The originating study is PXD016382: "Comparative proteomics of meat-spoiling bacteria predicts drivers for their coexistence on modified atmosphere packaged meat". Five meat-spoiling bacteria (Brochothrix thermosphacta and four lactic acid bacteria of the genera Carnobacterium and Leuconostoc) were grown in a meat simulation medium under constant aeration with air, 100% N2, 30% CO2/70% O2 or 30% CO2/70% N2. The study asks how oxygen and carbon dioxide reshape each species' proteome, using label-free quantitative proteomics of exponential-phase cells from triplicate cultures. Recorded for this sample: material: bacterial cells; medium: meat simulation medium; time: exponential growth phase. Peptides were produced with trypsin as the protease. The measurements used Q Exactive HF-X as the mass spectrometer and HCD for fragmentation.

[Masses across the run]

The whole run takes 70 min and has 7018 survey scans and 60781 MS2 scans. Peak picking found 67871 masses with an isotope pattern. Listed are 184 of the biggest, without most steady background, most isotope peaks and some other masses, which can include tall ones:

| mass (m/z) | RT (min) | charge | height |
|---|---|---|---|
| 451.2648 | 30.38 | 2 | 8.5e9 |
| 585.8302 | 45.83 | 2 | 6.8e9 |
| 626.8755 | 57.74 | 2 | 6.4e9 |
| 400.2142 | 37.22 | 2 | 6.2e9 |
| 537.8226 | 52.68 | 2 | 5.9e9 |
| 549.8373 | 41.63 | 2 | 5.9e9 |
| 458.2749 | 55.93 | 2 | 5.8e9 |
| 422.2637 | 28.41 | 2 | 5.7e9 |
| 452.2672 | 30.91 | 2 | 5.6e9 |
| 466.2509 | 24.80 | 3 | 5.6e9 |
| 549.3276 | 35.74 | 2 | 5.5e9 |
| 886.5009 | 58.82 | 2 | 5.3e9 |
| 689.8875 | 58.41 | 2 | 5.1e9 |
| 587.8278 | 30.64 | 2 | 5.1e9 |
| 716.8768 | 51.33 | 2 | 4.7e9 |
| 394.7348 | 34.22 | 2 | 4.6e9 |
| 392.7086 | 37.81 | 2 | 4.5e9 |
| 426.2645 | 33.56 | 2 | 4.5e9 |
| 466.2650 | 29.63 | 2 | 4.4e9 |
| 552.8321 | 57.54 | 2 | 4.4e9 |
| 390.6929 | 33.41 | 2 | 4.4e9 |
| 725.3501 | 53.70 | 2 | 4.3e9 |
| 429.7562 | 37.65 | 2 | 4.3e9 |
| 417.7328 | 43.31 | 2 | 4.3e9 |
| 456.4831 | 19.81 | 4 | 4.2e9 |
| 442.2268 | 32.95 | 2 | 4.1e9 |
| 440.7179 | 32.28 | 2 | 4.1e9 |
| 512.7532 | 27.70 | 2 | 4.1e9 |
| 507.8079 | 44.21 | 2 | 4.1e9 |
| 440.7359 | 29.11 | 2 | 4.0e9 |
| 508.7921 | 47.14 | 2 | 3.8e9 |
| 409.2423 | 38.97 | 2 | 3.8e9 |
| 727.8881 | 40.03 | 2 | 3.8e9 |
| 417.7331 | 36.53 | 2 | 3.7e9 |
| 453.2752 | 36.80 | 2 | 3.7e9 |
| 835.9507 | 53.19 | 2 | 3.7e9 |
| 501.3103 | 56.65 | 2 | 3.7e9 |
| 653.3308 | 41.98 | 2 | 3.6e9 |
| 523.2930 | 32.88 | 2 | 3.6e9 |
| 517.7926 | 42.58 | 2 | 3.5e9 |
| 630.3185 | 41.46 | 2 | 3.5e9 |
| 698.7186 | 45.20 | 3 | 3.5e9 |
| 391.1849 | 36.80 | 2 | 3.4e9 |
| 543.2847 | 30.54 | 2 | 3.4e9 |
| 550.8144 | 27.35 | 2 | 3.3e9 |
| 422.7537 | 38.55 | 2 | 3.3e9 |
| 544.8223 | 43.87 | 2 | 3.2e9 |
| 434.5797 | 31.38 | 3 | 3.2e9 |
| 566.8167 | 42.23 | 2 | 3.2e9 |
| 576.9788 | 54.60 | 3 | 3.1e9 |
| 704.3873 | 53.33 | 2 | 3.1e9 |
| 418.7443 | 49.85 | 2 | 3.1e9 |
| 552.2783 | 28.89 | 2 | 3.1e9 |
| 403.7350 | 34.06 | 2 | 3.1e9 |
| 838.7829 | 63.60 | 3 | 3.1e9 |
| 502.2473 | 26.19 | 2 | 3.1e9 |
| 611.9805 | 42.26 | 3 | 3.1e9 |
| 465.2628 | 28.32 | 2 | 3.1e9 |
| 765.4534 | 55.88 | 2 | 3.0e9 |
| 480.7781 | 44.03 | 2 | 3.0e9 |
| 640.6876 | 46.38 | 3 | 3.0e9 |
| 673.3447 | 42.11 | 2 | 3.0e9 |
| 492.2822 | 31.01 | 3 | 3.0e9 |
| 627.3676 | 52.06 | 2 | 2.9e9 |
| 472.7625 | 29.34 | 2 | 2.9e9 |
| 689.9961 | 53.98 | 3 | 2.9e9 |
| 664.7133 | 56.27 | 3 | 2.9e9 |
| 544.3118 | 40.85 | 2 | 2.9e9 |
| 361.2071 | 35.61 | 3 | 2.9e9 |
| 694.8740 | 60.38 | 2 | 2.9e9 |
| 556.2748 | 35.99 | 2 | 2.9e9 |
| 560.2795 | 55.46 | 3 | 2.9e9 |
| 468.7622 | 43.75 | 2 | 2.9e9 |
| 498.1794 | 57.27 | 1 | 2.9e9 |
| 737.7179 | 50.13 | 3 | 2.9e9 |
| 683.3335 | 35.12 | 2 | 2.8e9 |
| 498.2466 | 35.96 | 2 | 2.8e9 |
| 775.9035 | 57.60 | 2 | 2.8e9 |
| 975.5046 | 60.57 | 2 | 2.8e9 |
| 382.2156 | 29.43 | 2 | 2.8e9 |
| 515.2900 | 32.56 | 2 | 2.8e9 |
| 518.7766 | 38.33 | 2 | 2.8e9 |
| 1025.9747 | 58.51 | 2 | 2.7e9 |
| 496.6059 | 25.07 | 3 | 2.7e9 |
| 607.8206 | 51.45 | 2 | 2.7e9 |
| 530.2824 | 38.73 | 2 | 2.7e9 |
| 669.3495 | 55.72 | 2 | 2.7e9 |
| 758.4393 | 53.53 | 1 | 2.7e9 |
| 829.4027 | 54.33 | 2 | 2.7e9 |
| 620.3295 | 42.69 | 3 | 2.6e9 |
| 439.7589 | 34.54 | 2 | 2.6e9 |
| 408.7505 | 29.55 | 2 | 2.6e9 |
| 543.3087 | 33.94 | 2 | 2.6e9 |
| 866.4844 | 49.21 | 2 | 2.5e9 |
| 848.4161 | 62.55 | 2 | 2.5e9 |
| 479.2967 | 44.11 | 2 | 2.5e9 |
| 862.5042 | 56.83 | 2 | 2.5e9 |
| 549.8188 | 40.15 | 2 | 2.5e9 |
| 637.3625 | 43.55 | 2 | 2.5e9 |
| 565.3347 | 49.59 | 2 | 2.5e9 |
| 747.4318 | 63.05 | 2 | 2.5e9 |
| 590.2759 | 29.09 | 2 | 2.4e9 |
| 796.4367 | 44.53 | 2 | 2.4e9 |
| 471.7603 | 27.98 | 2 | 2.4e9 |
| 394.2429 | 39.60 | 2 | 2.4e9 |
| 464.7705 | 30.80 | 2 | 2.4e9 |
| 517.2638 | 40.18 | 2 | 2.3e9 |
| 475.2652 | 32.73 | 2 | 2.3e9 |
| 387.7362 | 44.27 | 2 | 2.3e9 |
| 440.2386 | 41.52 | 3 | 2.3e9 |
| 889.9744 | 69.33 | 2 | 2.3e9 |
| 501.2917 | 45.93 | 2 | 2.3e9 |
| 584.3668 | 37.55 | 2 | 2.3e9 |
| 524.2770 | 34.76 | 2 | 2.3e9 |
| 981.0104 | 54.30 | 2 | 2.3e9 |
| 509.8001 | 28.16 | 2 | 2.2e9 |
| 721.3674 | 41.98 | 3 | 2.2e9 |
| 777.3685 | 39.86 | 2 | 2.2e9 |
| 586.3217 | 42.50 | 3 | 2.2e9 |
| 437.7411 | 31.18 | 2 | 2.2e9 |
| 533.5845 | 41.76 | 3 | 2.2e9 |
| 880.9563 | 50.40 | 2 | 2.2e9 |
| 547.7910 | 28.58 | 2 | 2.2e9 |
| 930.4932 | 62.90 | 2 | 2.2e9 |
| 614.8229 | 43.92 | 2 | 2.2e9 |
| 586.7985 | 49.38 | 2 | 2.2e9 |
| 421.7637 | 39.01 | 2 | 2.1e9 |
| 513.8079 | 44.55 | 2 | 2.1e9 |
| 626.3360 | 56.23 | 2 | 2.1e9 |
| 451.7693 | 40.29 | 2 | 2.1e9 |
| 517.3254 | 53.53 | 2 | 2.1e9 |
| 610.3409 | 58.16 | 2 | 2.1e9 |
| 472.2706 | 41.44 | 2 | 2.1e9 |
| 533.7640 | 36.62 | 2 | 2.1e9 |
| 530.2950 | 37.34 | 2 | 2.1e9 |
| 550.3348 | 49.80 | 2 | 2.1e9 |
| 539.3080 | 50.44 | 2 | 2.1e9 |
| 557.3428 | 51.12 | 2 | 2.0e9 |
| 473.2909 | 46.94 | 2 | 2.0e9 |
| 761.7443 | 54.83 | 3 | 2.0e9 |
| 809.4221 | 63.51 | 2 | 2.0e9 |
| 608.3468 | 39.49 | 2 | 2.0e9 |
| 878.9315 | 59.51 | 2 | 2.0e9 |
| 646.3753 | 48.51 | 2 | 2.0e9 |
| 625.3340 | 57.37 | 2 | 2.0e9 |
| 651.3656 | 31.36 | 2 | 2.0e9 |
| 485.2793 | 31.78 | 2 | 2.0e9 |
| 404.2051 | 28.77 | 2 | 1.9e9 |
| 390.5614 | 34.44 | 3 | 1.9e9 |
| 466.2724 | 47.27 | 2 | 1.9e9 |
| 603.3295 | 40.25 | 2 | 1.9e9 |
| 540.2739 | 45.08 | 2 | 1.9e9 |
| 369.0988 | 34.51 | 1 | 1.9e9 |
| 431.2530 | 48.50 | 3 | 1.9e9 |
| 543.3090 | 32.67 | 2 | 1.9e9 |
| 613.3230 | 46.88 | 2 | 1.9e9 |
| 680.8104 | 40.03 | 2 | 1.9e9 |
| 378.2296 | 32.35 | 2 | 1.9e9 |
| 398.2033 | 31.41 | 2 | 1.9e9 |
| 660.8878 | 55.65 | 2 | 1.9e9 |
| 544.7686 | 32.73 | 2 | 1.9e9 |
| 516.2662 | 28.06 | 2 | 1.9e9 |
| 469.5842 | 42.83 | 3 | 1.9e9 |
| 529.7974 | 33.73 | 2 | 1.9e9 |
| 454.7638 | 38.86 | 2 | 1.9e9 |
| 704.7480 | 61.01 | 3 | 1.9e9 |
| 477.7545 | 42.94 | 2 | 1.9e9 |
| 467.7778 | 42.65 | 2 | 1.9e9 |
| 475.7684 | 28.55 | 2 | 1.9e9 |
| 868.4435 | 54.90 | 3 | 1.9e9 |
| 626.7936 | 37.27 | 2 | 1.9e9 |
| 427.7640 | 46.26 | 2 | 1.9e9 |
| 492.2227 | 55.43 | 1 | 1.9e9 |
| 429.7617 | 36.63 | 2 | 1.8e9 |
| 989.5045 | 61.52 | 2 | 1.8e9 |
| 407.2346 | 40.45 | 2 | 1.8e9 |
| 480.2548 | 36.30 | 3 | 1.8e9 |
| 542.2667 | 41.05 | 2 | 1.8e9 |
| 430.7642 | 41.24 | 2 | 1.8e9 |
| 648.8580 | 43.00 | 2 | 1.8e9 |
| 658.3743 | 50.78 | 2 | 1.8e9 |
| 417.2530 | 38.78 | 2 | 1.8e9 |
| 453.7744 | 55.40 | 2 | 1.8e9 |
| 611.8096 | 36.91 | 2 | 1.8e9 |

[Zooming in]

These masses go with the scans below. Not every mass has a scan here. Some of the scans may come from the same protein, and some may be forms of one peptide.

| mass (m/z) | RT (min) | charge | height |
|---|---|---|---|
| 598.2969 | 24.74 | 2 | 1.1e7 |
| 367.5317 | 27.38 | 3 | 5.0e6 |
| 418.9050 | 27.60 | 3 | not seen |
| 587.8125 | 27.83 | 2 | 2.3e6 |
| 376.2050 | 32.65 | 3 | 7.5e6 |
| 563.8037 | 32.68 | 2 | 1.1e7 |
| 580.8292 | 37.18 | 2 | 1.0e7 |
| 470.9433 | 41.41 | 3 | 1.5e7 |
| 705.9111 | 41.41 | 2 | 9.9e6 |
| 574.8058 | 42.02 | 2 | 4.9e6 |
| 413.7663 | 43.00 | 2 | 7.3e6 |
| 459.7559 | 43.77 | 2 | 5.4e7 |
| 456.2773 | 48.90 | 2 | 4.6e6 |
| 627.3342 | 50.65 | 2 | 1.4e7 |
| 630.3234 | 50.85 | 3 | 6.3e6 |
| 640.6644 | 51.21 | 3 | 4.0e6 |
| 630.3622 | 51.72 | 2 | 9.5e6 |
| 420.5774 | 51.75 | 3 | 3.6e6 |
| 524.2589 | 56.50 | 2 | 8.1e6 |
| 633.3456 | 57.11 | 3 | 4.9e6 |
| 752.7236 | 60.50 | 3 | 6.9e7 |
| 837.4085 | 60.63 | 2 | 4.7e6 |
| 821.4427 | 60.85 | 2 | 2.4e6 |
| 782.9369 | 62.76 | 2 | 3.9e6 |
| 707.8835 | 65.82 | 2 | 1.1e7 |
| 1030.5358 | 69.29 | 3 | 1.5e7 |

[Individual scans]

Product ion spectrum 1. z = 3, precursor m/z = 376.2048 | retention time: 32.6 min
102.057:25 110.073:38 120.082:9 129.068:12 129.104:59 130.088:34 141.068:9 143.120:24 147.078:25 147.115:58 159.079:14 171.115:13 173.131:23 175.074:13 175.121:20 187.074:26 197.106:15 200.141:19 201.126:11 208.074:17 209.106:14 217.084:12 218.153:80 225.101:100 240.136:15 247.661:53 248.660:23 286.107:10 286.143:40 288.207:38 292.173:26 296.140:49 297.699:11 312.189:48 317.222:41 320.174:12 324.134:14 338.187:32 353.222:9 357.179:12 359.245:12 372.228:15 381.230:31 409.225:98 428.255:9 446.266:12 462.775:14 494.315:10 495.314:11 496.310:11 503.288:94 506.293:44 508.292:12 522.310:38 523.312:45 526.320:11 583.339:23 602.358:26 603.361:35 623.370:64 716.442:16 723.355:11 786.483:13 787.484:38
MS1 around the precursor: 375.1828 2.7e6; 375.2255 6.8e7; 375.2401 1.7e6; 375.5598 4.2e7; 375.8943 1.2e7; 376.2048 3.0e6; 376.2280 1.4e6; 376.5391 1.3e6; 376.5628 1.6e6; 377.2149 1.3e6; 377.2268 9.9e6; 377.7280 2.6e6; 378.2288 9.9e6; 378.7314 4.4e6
Identified fragments: 623.370: y5; 312.189: y5^2; 288.207: y2; 110.073: imm. H; 147.078: a2; 102.057: imm. E; 175.121: y1; 175.074: b2; 526.320: y4; 286.107: b3-H2O
Putative peptide: SSESIPTHLR 99%
Further peaks fit a co-eluting peptide: ISHAIVGEVAK [z=3] - 147.115: y1; 201.126: b2; 218.153: y2; 317.222: y3; 338.187: b3; 409.225: b4; 446.266: y4; 503.288: y5; 522.310: b5; 602.358: y6; 786.483: y8

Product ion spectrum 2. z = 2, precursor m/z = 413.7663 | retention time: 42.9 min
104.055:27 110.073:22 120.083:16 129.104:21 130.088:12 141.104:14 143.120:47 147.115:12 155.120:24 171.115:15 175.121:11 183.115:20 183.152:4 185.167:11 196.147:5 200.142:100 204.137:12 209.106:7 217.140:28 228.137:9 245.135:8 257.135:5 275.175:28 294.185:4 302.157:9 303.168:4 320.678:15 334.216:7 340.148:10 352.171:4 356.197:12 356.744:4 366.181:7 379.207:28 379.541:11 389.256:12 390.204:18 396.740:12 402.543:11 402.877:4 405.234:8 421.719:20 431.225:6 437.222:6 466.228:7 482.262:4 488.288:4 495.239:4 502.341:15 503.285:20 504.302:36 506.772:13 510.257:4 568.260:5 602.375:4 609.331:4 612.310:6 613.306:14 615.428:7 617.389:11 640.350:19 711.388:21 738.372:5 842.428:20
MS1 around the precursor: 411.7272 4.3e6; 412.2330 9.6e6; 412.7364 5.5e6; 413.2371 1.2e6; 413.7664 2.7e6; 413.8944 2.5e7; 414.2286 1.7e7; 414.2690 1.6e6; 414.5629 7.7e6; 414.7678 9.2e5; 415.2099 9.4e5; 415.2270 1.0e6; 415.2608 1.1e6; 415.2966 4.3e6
Identified fragments: 502.341: y4; 389.256: y3; 175.121: y1; 615.428: y5; 356.744: y6^2
Putative peptide: NPIITIR 85% / another sequence or form 15%
Further peaks fit a co-eluting peptide: NIGIMAHIDAGK [z=3] - 147.115: y1; 204.137: y2; 228.137: b2; 275.175: y3; 390.204: y4; 503.285: y5; 640.350: y6; 711.388: y7; 842.428: y8

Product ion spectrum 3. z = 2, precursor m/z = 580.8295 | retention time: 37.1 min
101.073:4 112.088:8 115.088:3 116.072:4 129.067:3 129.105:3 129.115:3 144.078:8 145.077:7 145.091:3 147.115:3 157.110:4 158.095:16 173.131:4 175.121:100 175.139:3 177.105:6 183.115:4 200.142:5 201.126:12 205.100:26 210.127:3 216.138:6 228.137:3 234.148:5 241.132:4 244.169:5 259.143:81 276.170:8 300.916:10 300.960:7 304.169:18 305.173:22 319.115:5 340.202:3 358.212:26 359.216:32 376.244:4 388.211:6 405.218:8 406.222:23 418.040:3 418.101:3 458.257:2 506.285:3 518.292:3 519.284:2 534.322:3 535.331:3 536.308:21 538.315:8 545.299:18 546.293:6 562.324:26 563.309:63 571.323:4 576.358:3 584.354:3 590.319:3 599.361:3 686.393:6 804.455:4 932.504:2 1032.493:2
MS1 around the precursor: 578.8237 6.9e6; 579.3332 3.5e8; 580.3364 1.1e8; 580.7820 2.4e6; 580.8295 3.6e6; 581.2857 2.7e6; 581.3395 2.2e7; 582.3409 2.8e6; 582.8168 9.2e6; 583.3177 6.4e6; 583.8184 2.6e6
Identified fragments: 216.138: y2-H2O; 200.142: a2; 234.148: y2; 101.073: a1; 571.323: p-H2O^2; 804.455: y7; 590.319: y5; 210.127: b2-H2O; 129.105: y1-H2O; 147.115: y1; 228.137: b2; 932.504: y8
Putative peptide: QVQTLNELSK via the M+1 peak 65% / another sequence or form 35%

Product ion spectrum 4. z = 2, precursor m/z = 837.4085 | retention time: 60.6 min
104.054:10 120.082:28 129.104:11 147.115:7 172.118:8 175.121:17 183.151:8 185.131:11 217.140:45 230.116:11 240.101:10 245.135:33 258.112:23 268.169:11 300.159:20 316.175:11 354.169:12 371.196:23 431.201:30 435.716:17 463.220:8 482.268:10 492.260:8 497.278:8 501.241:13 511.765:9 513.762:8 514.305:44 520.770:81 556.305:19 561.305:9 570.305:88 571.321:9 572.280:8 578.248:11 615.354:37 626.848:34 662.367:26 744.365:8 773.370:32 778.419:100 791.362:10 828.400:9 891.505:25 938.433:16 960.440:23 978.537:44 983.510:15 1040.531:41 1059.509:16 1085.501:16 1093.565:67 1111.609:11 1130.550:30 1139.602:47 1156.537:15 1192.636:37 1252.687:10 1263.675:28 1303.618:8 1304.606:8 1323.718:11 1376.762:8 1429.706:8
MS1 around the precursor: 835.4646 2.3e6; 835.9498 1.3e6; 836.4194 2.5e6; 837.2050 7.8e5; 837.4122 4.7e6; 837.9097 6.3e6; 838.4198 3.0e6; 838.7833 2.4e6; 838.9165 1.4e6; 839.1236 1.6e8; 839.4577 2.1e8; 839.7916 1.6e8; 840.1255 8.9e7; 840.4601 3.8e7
Identified fragments: 773.370: y13^2; 120.082: imm. F; 371.196: b3; 258.112: b2; 1085.501: y9; 938.433: y8; 1156.537: y10; 501.241: b4-NH3; 354.169: b3-NH3; 230.116: a2; 129.104: y1-H2O; 578.248: y5; 240.101: b2-H2O; 791.362: y7; 828.400: p-H2O^2; 572.280: b5-NH3; 463.220: y4; 1303.618: y11; 147.115: y1
Putative peptide: QELFAFFNVDDSNK 99%
Further peaks fit a co-eluting peptide: MLADIAVTDFDTFSK [z=2] - 245.135: b2; 316.175: b3; 431.201: b4; 482.268: y4; 744.365: y6; 960.440: y8; 1059.509: y9; 1130.550: y10; 1429.706: y13

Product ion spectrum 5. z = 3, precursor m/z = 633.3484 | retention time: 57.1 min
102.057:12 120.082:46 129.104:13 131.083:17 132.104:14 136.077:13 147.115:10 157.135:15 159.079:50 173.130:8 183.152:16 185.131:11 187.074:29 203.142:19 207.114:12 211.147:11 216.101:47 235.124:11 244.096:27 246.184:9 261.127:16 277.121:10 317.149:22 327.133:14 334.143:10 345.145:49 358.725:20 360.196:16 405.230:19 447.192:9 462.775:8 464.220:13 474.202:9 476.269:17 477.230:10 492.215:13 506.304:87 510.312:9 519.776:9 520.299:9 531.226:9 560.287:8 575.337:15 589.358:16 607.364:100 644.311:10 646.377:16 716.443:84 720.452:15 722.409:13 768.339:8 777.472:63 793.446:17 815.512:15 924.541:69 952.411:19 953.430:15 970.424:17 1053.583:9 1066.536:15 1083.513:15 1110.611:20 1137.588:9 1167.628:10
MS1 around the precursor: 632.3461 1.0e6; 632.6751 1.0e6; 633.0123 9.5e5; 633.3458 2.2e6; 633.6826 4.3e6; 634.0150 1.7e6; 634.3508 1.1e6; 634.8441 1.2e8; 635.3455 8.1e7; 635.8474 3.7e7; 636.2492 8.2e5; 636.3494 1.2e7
Identified fragments: 506.304: y4; 716.443: y6; 120.082: imm. F; 358.725: y6^2; 952.411: b8-H2O; 970.424: b8; 360.196: internal-PYV; 646.377: y11^2; 815.512: y7; 1083.513: b9; 129.104: y1-H2O; 136.077: imm. Y; 102.057: a1; 147.115: y1; 246.184: y2
Putative peptide: EKGYEFESIVPIPYVK 90%

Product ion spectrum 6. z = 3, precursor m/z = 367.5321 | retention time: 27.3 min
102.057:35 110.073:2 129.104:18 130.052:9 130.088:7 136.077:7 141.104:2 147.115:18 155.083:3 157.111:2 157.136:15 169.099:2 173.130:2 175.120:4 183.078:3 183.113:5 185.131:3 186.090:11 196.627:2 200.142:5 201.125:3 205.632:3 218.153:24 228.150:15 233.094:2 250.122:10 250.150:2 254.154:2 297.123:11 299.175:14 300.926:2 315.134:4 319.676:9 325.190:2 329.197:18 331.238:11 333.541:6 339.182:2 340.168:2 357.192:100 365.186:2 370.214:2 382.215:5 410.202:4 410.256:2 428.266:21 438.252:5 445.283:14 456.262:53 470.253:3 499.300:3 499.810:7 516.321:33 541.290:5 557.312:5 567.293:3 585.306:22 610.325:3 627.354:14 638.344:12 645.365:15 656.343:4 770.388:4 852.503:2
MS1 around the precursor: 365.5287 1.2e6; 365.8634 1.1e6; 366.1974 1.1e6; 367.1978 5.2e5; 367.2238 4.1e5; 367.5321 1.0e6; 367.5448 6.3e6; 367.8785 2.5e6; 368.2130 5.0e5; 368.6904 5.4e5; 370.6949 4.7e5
Identified fragments: -
Putative peptide: unidentified

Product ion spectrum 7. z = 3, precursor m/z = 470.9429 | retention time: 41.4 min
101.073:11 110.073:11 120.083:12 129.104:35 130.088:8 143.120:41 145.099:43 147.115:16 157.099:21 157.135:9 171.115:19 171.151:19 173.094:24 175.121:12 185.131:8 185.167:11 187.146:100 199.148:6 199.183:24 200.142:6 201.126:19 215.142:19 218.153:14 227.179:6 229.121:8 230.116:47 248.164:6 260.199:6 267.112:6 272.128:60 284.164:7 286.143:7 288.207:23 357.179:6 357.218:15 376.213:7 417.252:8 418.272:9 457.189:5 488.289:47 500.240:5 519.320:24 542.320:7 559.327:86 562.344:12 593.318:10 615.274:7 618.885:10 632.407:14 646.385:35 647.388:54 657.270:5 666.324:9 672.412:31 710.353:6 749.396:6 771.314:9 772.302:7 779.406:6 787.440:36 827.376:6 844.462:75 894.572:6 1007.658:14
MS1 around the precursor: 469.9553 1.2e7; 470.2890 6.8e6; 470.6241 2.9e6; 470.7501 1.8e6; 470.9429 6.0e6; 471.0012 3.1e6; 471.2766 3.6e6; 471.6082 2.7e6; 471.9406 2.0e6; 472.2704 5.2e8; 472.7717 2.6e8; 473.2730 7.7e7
Identified fragments: 129.104: y1-H2O; 519.320: y5; 201.126: y2-NH3; 171.151: a2; 147.115: y1; 632.407: y6; 218.153: y2; 110.073: imm. H; 666.324: b6; 418.272: y4; 130.088: y1-NH3; 542.320: y10^2; 779.406: b7; 200.142: y2-H2O; 199.148: b2
Putative peptide: VVEHNSLITSIAK 90%

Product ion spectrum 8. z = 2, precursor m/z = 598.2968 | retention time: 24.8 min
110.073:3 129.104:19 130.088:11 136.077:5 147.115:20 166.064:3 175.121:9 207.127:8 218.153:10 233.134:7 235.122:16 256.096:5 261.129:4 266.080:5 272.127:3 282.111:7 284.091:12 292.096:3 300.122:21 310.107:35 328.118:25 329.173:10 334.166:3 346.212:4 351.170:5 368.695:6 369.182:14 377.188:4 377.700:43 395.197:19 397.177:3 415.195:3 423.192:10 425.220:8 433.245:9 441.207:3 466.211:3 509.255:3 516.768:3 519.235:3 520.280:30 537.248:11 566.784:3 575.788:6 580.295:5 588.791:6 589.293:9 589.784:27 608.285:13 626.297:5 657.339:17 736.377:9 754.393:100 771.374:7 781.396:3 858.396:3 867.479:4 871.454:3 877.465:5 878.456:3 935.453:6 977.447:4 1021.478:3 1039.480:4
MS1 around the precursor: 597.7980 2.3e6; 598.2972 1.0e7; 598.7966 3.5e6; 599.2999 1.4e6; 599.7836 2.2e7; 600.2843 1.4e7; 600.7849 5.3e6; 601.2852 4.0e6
Identified fragments: 589.784: p-NH3^2; 589.293: p-H2O^2; 175.121: y1; 425.220: y3; 771.374: b6; 136.077: imm. Y; 1039.480: y8; 377.188: b6-H2O^2; 1021.478: b8; 858.396: b7; 781.396: y6; 415.195: b3
Putative peptide: REEQVESYR 90%

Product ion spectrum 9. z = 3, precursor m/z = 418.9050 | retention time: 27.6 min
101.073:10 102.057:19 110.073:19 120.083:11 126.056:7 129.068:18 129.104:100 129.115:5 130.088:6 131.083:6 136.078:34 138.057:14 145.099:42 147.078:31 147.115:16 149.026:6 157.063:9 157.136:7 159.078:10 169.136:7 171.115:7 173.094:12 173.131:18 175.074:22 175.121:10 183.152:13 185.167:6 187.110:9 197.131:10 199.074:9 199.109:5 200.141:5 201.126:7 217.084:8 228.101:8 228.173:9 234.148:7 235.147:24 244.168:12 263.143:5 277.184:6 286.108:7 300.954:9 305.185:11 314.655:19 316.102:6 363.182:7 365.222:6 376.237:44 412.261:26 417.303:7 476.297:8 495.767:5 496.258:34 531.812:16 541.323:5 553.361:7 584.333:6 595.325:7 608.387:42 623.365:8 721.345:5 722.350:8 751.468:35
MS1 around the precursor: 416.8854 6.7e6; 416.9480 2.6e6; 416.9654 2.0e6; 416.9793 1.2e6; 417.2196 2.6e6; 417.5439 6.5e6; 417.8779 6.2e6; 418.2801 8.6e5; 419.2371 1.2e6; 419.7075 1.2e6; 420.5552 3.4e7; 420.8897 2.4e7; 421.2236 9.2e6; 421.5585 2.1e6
Relative to scan 1, the neutral mass is about 128.10 Da heavier. Recurring here: scan 1's b2. Moved by the same mass, divided by the ion's charge: that scan's y5 to 751.468 (y6 here), y5^2 to 376.237 (y6^2 here).
Identified fragments: 129.104: y1-H2O; 376.237: y6^2; 751.468: y6; 147.078: a2; 175.074: b2; 110.073: imm. H; 102.057: imm. E; 147.115: y1; 531.812: y9-H2O^2; 157.063: b2-H2O; 476.297: y8^2; 286.108: b3-H2O; 553.361: y4; 130.088: y1-NH3; 277.184: y4^2; 584.333: y10^2; 129.115: imm. R; 200.141: y3-NH3^2
Putative peptide: SSESIPTHLRK 99%

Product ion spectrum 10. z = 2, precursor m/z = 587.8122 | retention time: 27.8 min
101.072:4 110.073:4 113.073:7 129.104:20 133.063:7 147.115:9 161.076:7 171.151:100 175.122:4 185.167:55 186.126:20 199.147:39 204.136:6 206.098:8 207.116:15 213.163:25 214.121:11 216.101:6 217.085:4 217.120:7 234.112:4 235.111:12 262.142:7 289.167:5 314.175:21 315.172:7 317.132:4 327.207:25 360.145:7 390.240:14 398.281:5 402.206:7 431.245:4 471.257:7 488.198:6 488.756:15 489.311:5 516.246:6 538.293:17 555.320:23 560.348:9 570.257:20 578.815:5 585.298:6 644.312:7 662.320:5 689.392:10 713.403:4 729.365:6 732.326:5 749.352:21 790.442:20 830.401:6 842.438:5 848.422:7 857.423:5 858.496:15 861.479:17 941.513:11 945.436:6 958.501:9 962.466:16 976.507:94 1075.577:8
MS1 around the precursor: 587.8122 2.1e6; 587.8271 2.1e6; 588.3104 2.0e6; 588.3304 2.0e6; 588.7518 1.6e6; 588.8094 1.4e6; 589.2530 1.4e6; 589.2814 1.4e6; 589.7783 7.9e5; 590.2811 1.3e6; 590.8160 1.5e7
Identified fragments: 185.167: a2; 327.207: b3; 213.163: b2; 749.352: y7; 962.466: y9; 941.513: b9; 848.422: y8; 471.257: b9^2; 644.312: y6-H2O; 216.101: y2-H2O; 945.436: y9-NH3; 732.326: y7-NH3; 662.320: y6; 101.072: imm. Q; 217.085: y2-NH3; 234.112: y2
Putative peptide: LVNVSDKNAQS 99%
Further peaks fit a co-eluting peptide: VVDATEAVKDK [z=2] - 147.115: y1; 199.147: b2; 262.142: y2; 314.175: b3; 390.240: y3; 489.311: y4; 560.348: y5; 689.392: y6; 790.442: y7; 861.479: y8; 976.507: y9; 1075.577: y10

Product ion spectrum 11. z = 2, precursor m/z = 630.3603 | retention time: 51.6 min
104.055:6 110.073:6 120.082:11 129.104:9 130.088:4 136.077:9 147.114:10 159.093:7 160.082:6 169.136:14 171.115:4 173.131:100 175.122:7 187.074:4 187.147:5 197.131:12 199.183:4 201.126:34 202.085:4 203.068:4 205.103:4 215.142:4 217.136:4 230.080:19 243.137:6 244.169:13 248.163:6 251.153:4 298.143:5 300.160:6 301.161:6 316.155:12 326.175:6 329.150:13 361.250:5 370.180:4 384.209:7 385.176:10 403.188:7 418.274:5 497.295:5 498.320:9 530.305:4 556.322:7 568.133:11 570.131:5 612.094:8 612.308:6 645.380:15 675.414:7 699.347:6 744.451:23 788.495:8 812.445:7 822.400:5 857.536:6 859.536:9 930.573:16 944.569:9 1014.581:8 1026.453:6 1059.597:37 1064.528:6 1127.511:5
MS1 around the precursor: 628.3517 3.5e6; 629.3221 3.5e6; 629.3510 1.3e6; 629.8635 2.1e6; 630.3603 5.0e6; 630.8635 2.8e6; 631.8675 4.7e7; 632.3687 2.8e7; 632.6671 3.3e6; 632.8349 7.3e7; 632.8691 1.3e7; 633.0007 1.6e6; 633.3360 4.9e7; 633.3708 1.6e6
Identified fragments: 173.131: a2; 1059.597: y9; 201.126: b2; 744.451: y6; 645.380: y5; 197.131: internal-IT-H2O; 316.155: b3; 120.082: imm. F; 147.114: y1; 385.176: b4-H2O; 944.569: y8; 129.104: y1-H2O; 403.188: b4; 384.209: internal-VFH; 248.163: y2; 857.536: y7; 110.073: imm. H; 497.295: internal-IVFH; 298.143: b3-H2O; 361.250: y3; 187.147: internal-IT-CO; 530.305: y9^2; 130.088: y1-NH3; 215.142: internal-IT; 203.068: internal-DS; 251.153: internal-HI
Putative peptide: SIDSIVFHITK 99%

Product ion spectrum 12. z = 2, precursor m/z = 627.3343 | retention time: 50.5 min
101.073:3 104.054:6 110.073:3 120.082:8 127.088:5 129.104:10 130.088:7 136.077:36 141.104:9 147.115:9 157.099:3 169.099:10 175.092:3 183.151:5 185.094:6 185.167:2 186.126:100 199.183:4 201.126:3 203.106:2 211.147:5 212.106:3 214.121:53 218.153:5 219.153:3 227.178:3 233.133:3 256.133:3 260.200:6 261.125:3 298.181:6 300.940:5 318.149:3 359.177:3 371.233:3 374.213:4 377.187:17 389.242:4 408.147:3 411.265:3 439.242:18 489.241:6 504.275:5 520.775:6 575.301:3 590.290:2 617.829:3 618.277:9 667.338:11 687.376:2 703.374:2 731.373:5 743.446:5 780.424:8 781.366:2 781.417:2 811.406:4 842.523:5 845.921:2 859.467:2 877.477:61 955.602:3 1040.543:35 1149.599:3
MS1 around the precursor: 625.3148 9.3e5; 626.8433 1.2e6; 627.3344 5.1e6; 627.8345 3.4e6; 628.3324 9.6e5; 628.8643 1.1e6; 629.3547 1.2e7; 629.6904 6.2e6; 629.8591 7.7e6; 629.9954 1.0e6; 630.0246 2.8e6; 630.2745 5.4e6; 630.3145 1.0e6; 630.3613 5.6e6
Identified fragments: 186.126: a2; 877.477: y7; 214.121: b2; 136.077: imm. Y; 1040.543: y8; 439.242: y7^2; 377.187: b3; 667.338: y5; 129.104: y1-H2O; 147.115: y1; 780.424: y6; 130.088: y1-NH3; 520.775: y8^2; 489.241: internal-PLYD; 260.200: y2; 211.147: internal-PL; 731.373: internal-PLYDEL; 504.275: y4; 183.151: internal-PL-CO; 374.213: internal-YPL; 389.242: y3; 408.147: internal-YDE; 359.177: b3-H2O; 233.133: internal-YP-CO; 261.125: internal-YP; 371.233: y3-H2O; 859.467: y7-H2O
Putative peptide: NVYPLYDELK 99%

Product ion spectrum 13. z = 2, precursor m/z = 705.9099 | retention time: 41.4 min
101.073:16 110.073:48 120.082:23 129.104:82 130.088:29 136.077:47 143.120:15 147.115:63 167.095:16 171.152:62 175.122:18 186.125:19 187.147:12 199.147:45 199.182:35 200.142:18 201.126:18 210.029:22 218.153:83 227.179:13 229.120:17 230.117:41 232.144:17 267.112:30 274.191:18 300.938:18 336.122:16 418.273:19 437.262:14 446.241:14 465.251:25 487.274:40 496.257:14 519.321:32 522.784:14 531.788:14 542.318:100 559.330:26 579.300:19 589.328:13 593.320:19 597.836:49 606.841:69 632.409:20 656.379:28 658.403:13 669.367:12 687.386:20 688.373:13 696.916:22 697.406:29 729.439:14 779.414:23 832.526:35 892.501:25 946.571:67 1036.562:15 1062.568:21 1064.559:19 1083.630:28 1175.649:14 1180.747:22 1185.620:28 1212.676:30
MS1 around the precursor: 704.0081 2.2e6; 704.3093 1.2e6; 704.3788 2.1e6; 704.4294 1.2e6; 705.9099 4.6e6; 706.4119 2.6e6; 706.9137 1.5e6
Same neutral mass as scan 7, in a different charge state and at about the same time. The peaks in common include that scan's b2, b7, y1, y2, y4, y5, y6 and y10^2.
Identified fragments: 542.318: y10^2; 218.153: y2; 129.104: y1-H2O; 606.841: y11^2; 946.571: y9; 147.115: y1; 171.152: a2; 597.836: y11-H2O^2; 110.073: imm. H; 199.147: b2; 832.526: y8; 199.182: internal-LI-CO; 519.321: y5; 267.112: internal-EH; 1212.676: y11; 130.088: y1-NH3; 1083.630: y10; 656.379: y12^2; 465.251: b4; 892.501: b8; 779.414: b7; 1062.568: b10-H2O; 632.409: y6; 579.300: b5; 418.273: y4; 201.126: y2-NH3; 200.142: y2-H2O; 229.120: internal-VE; 531.788: b10-H2O^2; 1175.649: b11-H2O; 227.179: internal-LI
Putative peptide: VVEHNSLITSIAK 99%

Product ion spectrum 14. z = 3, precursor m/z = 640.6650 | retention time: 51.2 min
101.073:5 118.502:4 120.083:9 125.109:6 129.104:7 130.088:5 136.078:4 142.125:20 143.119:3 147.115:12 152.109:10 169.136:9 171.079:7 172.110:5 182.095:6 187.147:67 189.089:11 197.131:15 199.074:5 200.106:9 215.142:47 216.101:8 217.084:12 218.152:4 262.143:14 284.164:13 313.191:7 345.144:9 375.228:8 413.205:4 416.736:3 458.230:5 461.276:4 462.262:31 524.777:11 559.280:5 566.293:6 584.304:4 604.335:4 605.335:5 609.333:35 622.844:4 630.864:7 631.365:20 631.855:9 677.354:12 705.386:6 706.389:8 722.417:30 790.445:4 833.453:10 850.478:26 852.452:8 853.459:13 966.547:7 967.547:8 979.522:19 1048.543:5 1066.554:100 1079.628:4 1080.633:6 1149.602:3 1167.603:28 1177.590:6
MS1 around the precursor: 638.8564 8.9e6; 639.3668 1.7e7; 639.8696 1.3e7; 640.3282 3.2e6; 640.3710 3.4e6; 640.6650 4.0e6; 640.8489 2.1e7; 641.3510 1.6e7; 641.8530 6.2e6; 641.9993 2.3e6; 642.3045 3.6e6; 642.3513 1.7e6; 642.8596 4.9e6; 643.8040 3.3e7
Identified fragments: 677.354: y6; 147.115: y1; 120.083: imm. F; 216.101: b2; 852.452: y15^2; 129.104: y1-H2O; 101.073: imm. Q; 130.088: y1-NH3; 199.074: b2-NH3; 790.445: y7; 461.276: y4
Putative peptide: TNFTQHALSEISELNSK via the M+1 peak 80% / another sequence or form 20%

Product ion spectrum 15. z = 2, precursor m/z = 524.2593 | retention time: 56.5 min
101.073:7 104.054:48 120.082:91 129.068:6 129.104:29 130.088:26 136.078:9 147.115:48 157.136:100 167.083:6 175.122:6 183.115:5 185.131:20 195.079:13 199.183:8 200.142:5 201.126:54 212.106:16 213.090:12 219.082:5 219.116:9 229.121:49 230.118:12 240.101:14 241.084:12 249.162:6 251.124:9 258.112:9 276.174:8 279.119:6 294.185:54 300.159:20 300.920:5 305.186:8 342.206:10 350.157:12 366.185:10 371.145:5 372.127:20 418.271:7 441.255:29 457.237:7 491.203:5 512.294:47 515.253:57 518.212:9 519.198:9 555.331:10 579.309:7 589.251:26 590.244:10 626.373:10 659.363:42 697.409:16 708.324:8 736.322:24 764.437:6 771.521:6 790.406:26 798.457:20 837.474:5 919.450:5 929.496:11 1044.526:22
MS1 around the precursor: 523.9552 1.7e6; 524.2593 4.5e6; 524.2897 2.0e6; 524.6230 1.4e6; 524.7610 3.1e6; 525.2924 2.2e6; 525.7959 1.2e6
Identified fragments: 120.082: imm. F; 515.253: p-H2O^2; 294.185: y2; 104.054: imm. M; 147.115: y1; 512.294: y4; 659.363: y5; 441.255: y3; 129.104: y1-H2O; 589.251: b5-H2O; 790.406: y6; 130.088: y1-NH3; 736.322: b6-H2O; 372.127: b3-NH3; 240.101: b2-H2O; 230.118: a2; 241.084: b2-NH3; 350.157: internal-MFA; 366.185: internal-FAF; 519.198: b4-NH3; 219.116: internal-FA; 251.124: internal-MF-CO; 258.112: b2; 518.212: b4-H2O; 276.174: y2-H2O; 101.073: a1; 279.119: internal-MF; 371.145: b3-H2O; 919.450: y7
Putative peptide: QEMFAFFK 99%
Further peaks fit a co-eluting peptide: AIDLLDMTAAHLSAK [z=3] - 185.131: b2; 300.159: b3; 305.186: y3; 418.271: y4; 555.331: y5; 626.373: y6; 697.409: y7; 798.457: y8; 929.496: y9; 1044.526: y10

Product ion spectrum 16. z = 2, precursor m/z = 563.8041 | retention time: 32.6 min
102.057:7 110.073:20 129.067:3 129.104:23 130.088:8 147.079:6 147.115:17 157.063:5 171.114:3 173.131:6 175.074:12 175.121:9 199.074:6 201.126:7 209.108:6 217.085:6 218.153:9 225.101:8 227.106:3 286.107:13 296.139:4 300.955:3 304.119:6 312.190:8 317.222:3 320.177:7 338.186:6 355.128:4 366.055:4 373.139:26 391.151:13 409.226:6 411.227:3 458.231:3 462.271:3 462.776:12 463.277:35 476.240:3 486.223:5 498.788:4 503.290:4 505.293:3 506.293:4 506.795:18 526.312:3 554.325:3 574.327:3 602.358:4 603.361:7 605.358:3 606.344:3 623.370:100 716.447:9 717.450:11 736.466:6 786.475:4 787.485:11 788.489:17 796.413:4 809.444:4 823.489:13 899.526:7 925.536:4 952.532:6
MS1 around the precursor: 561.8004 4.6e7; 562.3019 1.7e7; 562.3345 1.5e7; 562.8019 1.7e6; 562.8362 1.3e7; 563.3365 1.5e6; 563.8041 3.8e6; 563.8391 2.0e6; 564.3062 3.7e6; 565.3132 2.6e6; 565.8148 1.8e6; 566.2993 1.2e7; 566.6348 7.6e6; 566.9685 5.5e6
The same neutral mass as scan 1, at another charge and at about the same time. Recurring here: scan 1's b2, y1, y4, y5 and y5^2.
Identified fragments: 623.370: y5; 373.139: b4-H2O; 110.073: imm. H; 823.489: y7; 286.107: b3-H2O; 391.151: b4; 175.074: b2; 175.121: y1; 312.190: y5^2; 102.057: imm. E; 147.079: a2; 217.085: internal-SE; 304.119: b3; 952.532: y8; 199.074: internal-SE-H2O; 486.223: b5-H2O; 157.063: b2-H2O; 606.344: y5-NH3; 605.358: y5-H2O; 526.312: y4
Putative peptide: SSESIPTHLR 99%
Further peaks fit a co-eluting peptide: ISHAIVGEVAK [z=2] - 147.115: y1; 201.126: b2; 218.153: y2; 317.222: y3; 338.186: b3; 409.226: b4; 503.290: y5; 602.358: y6

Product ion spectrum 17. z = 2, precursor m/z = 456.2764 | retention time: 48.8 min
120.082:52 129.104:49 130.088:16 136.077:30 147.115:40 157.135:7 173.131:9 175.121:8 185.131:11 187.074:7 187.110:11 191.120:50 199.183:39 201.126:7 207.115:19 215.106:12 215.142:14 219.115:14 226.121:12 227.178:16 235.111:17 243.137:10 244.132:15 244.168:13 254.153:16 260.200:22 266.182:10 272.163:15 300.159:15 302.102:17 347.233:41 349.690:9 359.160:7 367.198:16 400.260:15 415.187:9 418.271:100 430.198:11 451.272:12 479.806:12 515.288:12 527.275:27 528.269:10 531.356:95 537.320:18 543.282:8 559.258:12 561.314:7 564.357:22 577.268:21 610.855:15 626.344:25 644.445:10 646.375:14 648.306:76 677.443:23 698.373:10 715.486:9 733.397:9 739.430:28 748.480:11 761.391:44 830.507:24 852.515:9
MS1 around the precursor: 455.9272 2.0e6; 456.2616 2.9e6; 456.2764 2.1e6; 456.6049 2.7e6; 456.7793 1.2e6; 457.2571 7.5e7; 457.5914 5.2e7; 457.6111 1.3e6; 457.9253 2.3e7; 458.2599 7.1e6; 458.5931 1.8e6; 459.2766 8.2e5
Identified fragments: 136.077: imm. Y; 677.443: y5; 564.357: y4; 207.115: a2; 235.111: b2; 451.272: y3; 748.480: y6; 175.121: y1
Putative peptide: YAIILYR 90%
Further peaks fit a co-eluting peptide: VDADLIIVGAHSR [z=3] - 215.106: b2; 527.275: y5; 626.344: y6; 739.430: y7; 852.515: y8

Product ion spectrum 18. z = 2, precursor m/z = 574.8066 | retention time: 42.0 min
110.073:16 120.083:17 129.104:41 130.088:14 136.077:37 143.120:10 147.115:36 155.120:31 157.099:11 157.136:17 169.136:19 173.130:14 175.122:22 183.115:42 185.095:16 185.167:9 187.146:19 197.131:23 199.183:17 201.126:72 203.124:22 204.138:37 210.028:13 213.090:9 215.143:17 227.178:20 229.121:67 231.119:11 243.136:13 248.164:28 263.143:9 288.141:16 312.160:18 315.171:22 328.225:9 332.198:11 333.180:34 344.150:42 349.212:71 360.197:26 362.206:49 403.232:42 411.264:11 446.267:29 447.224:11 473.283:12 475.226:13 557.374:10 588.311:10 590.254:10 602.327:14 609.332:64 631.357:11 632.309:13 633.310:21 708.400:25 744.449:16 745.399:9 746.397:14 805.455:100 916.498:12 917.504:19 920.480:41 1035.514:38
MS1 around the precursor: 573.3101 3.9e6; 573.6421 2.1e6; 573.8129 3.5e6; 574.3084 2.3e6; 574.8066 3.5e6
Identified fragments: 805.455: y7; 201.126: a2; 229.121: b2; 609.332: y5; 344.150: b3; 403.232: y7^2; 920.480: y8; 129.104: y1-H2O; 1035.514: y9; 204.138: y2; 136.077: imm. Y; 147.115: y1; 333.180: y3; 446.267: y4; 360.197: internal-PVY; 708.400: y6; 197.131: internal-PV; 315.171: y3-H2O; 169.136: internal-PV-CO; 312.160: internal-DPV; 215.143: internal-IE-CO; 185.095: internal-DP-CO; 130.088: y1-NH3; 602.327: internal-PVYIE; 243.136: internal-IE; 475.226: internal-DPVY; 473.283: internal-PVYI; 213.090: internal-DP; 263.143: internal-VY
Putative peptide: LDDPVYIEGK 90%

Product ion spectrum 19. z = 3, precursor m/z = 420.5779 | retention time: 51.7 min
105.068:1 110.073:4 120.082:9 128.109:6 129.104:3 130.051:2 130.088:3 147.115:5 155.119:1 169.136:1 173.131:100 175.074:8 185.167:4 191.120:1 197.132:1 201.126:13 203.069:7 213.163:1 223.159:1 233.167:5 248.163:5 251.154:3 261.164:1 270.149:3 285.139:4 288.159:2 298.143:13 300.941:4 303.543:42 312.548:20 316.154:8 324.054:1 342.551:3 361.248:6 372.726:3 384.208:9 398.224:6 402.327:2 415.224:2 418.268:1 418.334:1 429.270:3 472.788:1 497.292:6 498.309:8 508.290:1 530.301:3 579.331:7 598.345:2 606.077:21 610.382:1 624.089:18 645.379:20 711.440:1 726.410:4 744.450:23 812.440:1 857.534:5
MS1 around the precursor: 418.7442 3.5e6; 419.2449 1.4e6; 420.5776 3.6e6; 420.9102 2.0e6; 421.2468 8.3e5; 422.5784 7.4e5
The same neutral mass as scan 11, at another charge and at about the same time. The peaks in common include that scan's b3, y1, y2, y3, y5, y6, y7 and y9^2.
Identified fragments: 173.131: a2; 744.450: y6; 645.379: y5; 201.126: b2; 298.143: b3-H2O; 384.208: internal-VFH; 120.082: imm. F; 498.309: y4; 316.154: b3; 175.074: internal-DS-CO; 203.069: internal-DS; 361.248: y3; 497.292: internal-IVFH; 398.224: internal-FHI; 147.115: y1; 248.163: y2; 857.534: y7; 285.139: internal-FH; 110.073: imm. H; 185.167: internal-IV-CO; 251.154: internal-HI; 129.104: y1-H2O; 530.301: y9^2; 429.270: y7^2; 130.088: y1-NH3; 372.726: y6^2; 288.159: a3; 415.224: internal-DSIV; 472.788: y8^2; 213.163: internal-IV; 223.159: internal-HI-CO
Putative peptide: SIDSIVFHITK 99%

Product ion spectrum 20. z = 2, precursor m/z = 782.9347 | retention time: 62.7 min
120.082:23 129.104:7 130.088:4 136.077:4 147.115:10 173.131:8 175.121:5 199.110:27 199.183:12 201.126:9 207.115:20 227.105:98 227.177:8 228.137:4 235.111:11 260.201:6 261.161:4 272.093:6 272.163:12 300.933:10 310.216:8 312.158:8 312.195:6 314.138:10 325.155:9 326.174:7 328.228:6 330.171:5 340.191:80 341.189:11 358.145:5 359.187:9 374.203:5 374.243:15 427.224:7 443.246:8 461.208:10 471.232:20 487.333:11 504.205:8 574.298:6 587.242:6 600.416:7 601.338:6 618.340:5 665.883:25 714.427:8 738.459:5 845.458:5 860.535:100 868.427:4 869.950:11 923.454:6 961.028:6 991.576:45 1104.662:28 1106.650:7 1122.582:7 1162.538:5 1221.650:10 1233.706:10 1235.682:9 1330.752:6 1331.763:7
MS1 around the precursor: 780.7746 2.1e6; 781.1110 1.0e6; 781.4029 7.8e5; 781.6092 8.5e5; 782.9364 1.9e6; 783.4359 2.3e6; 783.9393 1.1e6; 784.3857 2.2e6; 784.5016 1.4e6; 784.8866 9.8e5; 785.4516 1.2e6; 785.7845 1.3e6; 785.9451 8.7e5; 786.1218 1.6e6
Identified fragments: 860.535: y7; 340.191: internal-PEI; 991.576: y8; 1104.662: y9; 665.883: y11^2; 120.082: imm. F; 207.115: a2; 471.232: internal-PEIM; 374.243: y3; 487.333: y4; 235.111: b2; 314.138: internal-SPE; 1233.706: y10; 147.115: y1; 461.208: b4; 714.427: internal-PYLINL; 129.104: y1-H2O; 427.224: internal-SPEI; 1331.763: y11 13C; 600.416: y5; 601.338: internal-PYLIN; 574.298: b5; 260.201: y2; 1330.752: y11; 130.088: y1-NH3; 136.077: imm. Y
Putative peptide: FSPEIMPYLINLK 99%

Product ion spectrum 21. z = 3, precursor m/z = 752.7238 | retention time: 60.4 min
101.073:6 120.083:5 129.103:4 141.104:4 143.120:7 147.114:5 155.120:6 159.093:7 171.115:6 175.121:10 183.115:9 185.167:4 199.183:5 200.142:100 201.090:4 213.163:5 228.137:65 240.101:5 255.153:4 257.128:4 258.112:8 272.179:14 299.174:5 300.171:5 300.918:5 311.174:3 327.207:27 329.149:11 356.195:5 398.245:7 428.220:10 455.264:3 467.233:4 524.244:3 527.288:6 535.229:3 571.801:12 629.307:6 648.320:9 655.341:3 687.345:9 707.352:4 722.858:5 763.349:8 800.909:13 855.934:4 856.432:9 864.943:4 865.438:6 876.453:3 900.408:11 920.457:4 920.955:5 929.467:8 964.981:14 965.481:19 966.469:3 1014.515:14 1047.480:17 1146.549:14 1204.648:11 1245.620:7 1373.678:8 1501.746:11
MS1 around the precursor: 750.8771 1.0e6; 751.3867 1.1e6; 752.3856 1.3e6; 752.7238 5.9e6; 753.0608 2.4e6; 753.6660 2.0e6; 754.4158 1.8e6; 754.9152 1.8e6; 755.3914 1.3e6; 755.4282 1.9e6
Identified fragments: -
Putative peptide: no reliable match

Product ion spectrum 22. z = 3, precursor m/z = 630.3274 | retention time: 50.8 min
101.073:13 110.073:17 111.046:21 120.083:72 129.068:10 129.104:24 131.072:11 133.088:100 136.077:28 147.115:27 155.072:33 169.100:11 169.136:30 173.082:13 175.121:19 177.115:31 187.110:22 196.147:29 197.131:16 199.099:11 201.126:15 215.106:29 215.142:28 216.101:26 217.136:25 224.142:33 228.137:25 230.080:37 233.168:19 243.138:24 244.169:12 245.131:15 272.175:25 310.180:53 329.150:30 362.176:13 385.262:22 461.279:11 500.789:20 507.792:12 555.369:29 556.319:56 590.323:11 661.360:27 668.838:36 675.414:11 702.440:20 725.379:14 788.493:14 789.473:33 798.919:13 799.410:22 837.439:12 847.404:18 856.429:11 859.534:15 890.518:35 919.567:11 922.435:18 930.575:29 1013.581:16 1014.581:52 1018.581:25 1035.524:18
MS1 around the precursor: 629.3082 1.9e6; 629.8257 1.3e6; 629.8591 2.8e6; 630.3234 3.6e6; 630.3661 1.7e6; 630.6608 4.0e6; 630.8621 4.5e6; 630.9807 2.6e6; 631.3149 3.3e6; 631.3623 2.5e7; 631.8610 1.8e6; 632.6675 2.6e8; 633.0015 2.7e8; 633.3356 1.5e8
Identified fragments: 120.083: imm. F; 147.115: y1; 661.360: y6; 216.101: b2; 129.104: y1-H2O; 110.073: imm. H; 101.073: imm. Q; 837.439: y15^2; 461.279: y4; 590.323: y5
Putative peptide: TNFTQHALSDIAELNSK 90%

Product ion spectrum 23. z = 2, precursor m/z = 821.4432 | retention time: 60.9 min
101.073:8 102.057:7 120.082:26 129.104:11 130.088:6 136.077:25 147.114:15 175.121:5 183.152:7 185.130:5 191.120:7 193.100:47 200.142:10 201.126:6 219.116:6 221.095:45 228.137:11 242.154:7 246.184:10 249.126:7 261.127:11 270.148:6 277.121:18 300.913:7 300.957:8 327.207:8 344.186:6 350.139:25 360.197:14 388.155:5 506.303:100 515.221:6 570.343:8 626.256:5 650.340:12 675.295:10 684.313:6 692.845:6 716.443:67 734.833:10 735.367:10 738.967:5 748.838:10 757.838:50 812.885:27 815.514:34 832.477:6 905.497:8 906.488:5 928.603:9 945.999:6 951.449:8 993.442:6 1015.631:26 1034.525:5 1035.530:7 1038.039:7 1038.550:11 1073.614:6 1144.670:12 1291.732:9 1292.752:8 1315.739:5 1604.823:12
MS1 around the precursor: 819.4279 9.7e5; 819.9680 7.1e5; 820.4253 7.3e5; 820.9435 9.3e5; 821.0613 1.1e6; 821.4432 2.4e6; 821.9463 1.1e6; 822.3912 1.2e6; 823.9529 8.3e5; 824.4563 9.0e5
Identified fragments: 506.303: y4; 716.443: y6; 193.100: a2; 221.095: b2; 815.514: y7; 1015.631: y9; 120.082: imm. F; 350.139: b3; 136.077: imm. Y; 277.121: internal-EF; 147.114: y1; 360.197: internal-PYV; 1144.670: y10; 261.127: internal-PY; 129.104: y1-H2O; 246.184: y2; 928.603: y8; 102.057: imm. E; 249.126: internal-EF-CO; 130.088: y1-NH3; 201.126: internal-SI; 626.256: b5
Putative peptide: GYEFESIVPIPYVK via the M+1 peak 99%

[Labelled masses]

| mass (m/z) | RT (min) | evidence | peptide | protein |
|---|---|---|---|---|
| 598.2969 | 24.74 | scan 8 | REEQVESYR | RepB (A0ABP2B947) |
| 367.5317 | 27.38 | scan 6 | unlabelled | - |
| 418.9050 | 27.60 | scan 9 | SSESIPTHLRK | MerR family transcriptional regulator (A0AB35FVK0) |
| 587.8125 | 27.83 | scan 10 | LVNVSDKNAQS | MerR family transcriptional regulator (A0AB35FVK0) |
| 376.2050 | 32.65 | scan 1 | SSESIPTHLR | MerR family transcriptional regulator (A0AB35FVK0) |
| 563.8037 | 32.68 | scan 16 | SSESIPTHLR | MerR family transcriptional regulator (A0AB35FVK0) |
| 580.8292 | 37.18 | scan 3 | QVQTLNELSK via the M+1 peak (uncertain) | RepB (A0ABP2B947), if the peptide is right |
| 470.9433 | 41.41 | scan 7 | VVEHNSLITSIAK | RepB (A0ABP2B947) |
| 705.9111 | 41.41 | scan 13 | VVEHNSLITSIAK | RepB (A0ABP2B947) |
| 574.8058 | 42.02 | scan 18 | LDDPVYIEGK | a variant or close relative of RepB (A0ABP2B947) |
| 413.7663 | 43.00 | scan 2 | NPIITIR | RepB (A0ABP2B947) |
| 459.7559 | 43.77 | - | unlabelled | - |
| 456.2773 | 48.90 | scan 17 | YAIILYR | RepB (A0ABP2B947) |
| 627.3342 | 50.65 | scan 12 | NVYPLYDELK | RepB (A0ABP2B947) |
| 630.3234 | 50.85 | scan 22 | TNFTQHALSDIAELNSK | a variant or close relative of RepB (A0ABP2B947) |
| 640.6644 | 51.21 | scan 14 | TNFTQHALSEISELNSK via the M+1 peak (uncertain) | RepB (A0ABP2B947), if the peptide is right |
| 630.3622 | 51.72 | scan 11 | SIDSIVFHITK | a variant or close relative of RepB (A0ABP2B947) |
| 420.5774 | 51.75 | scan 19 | SIDSIVFHITK | a variant or close relative of RepB (A0ABP2B947) |
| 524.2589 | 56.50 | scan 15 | QEMFAFFK | a variant or close relative of RepB (A0ABP2B947) |
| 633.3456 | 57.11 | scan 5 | EKGYEFESIVPIPYVK | RepB (A0ABP2B947) |
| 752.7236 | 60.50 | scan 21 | unlabelled | - |
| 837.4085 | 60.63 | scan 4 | QELFAFFNVDDSNK | RepB (A0ABP2B947) |
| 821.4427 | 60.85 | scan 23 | GYEFESIVPIPYVK via the M+1 peak | RepB (A0ABP2B947) |
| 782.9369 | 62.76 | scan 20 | FSPEIMPYLINLK | RepB (A0ABP2B947) |
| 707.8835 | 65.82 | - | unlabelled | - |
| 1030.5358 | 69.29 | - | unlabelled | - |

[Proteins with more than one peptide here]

- Scans 1, 9, 10 and 16: 3 peptides of MerR family transcriptional regulator (KII88_00105, A0AB35FVK0). These scans cover residues 2-12 and 146-156 of its 156 residues.
- Scans 2, 4, 5, 7, 8, 11, 12, 13, 15, 17, 18, 19, 20, 22 and 23: 13 peptides of RepB (C122C_0756, A0ABP2B947) or of its close relatives. Scans 3 and 14 may belong here too.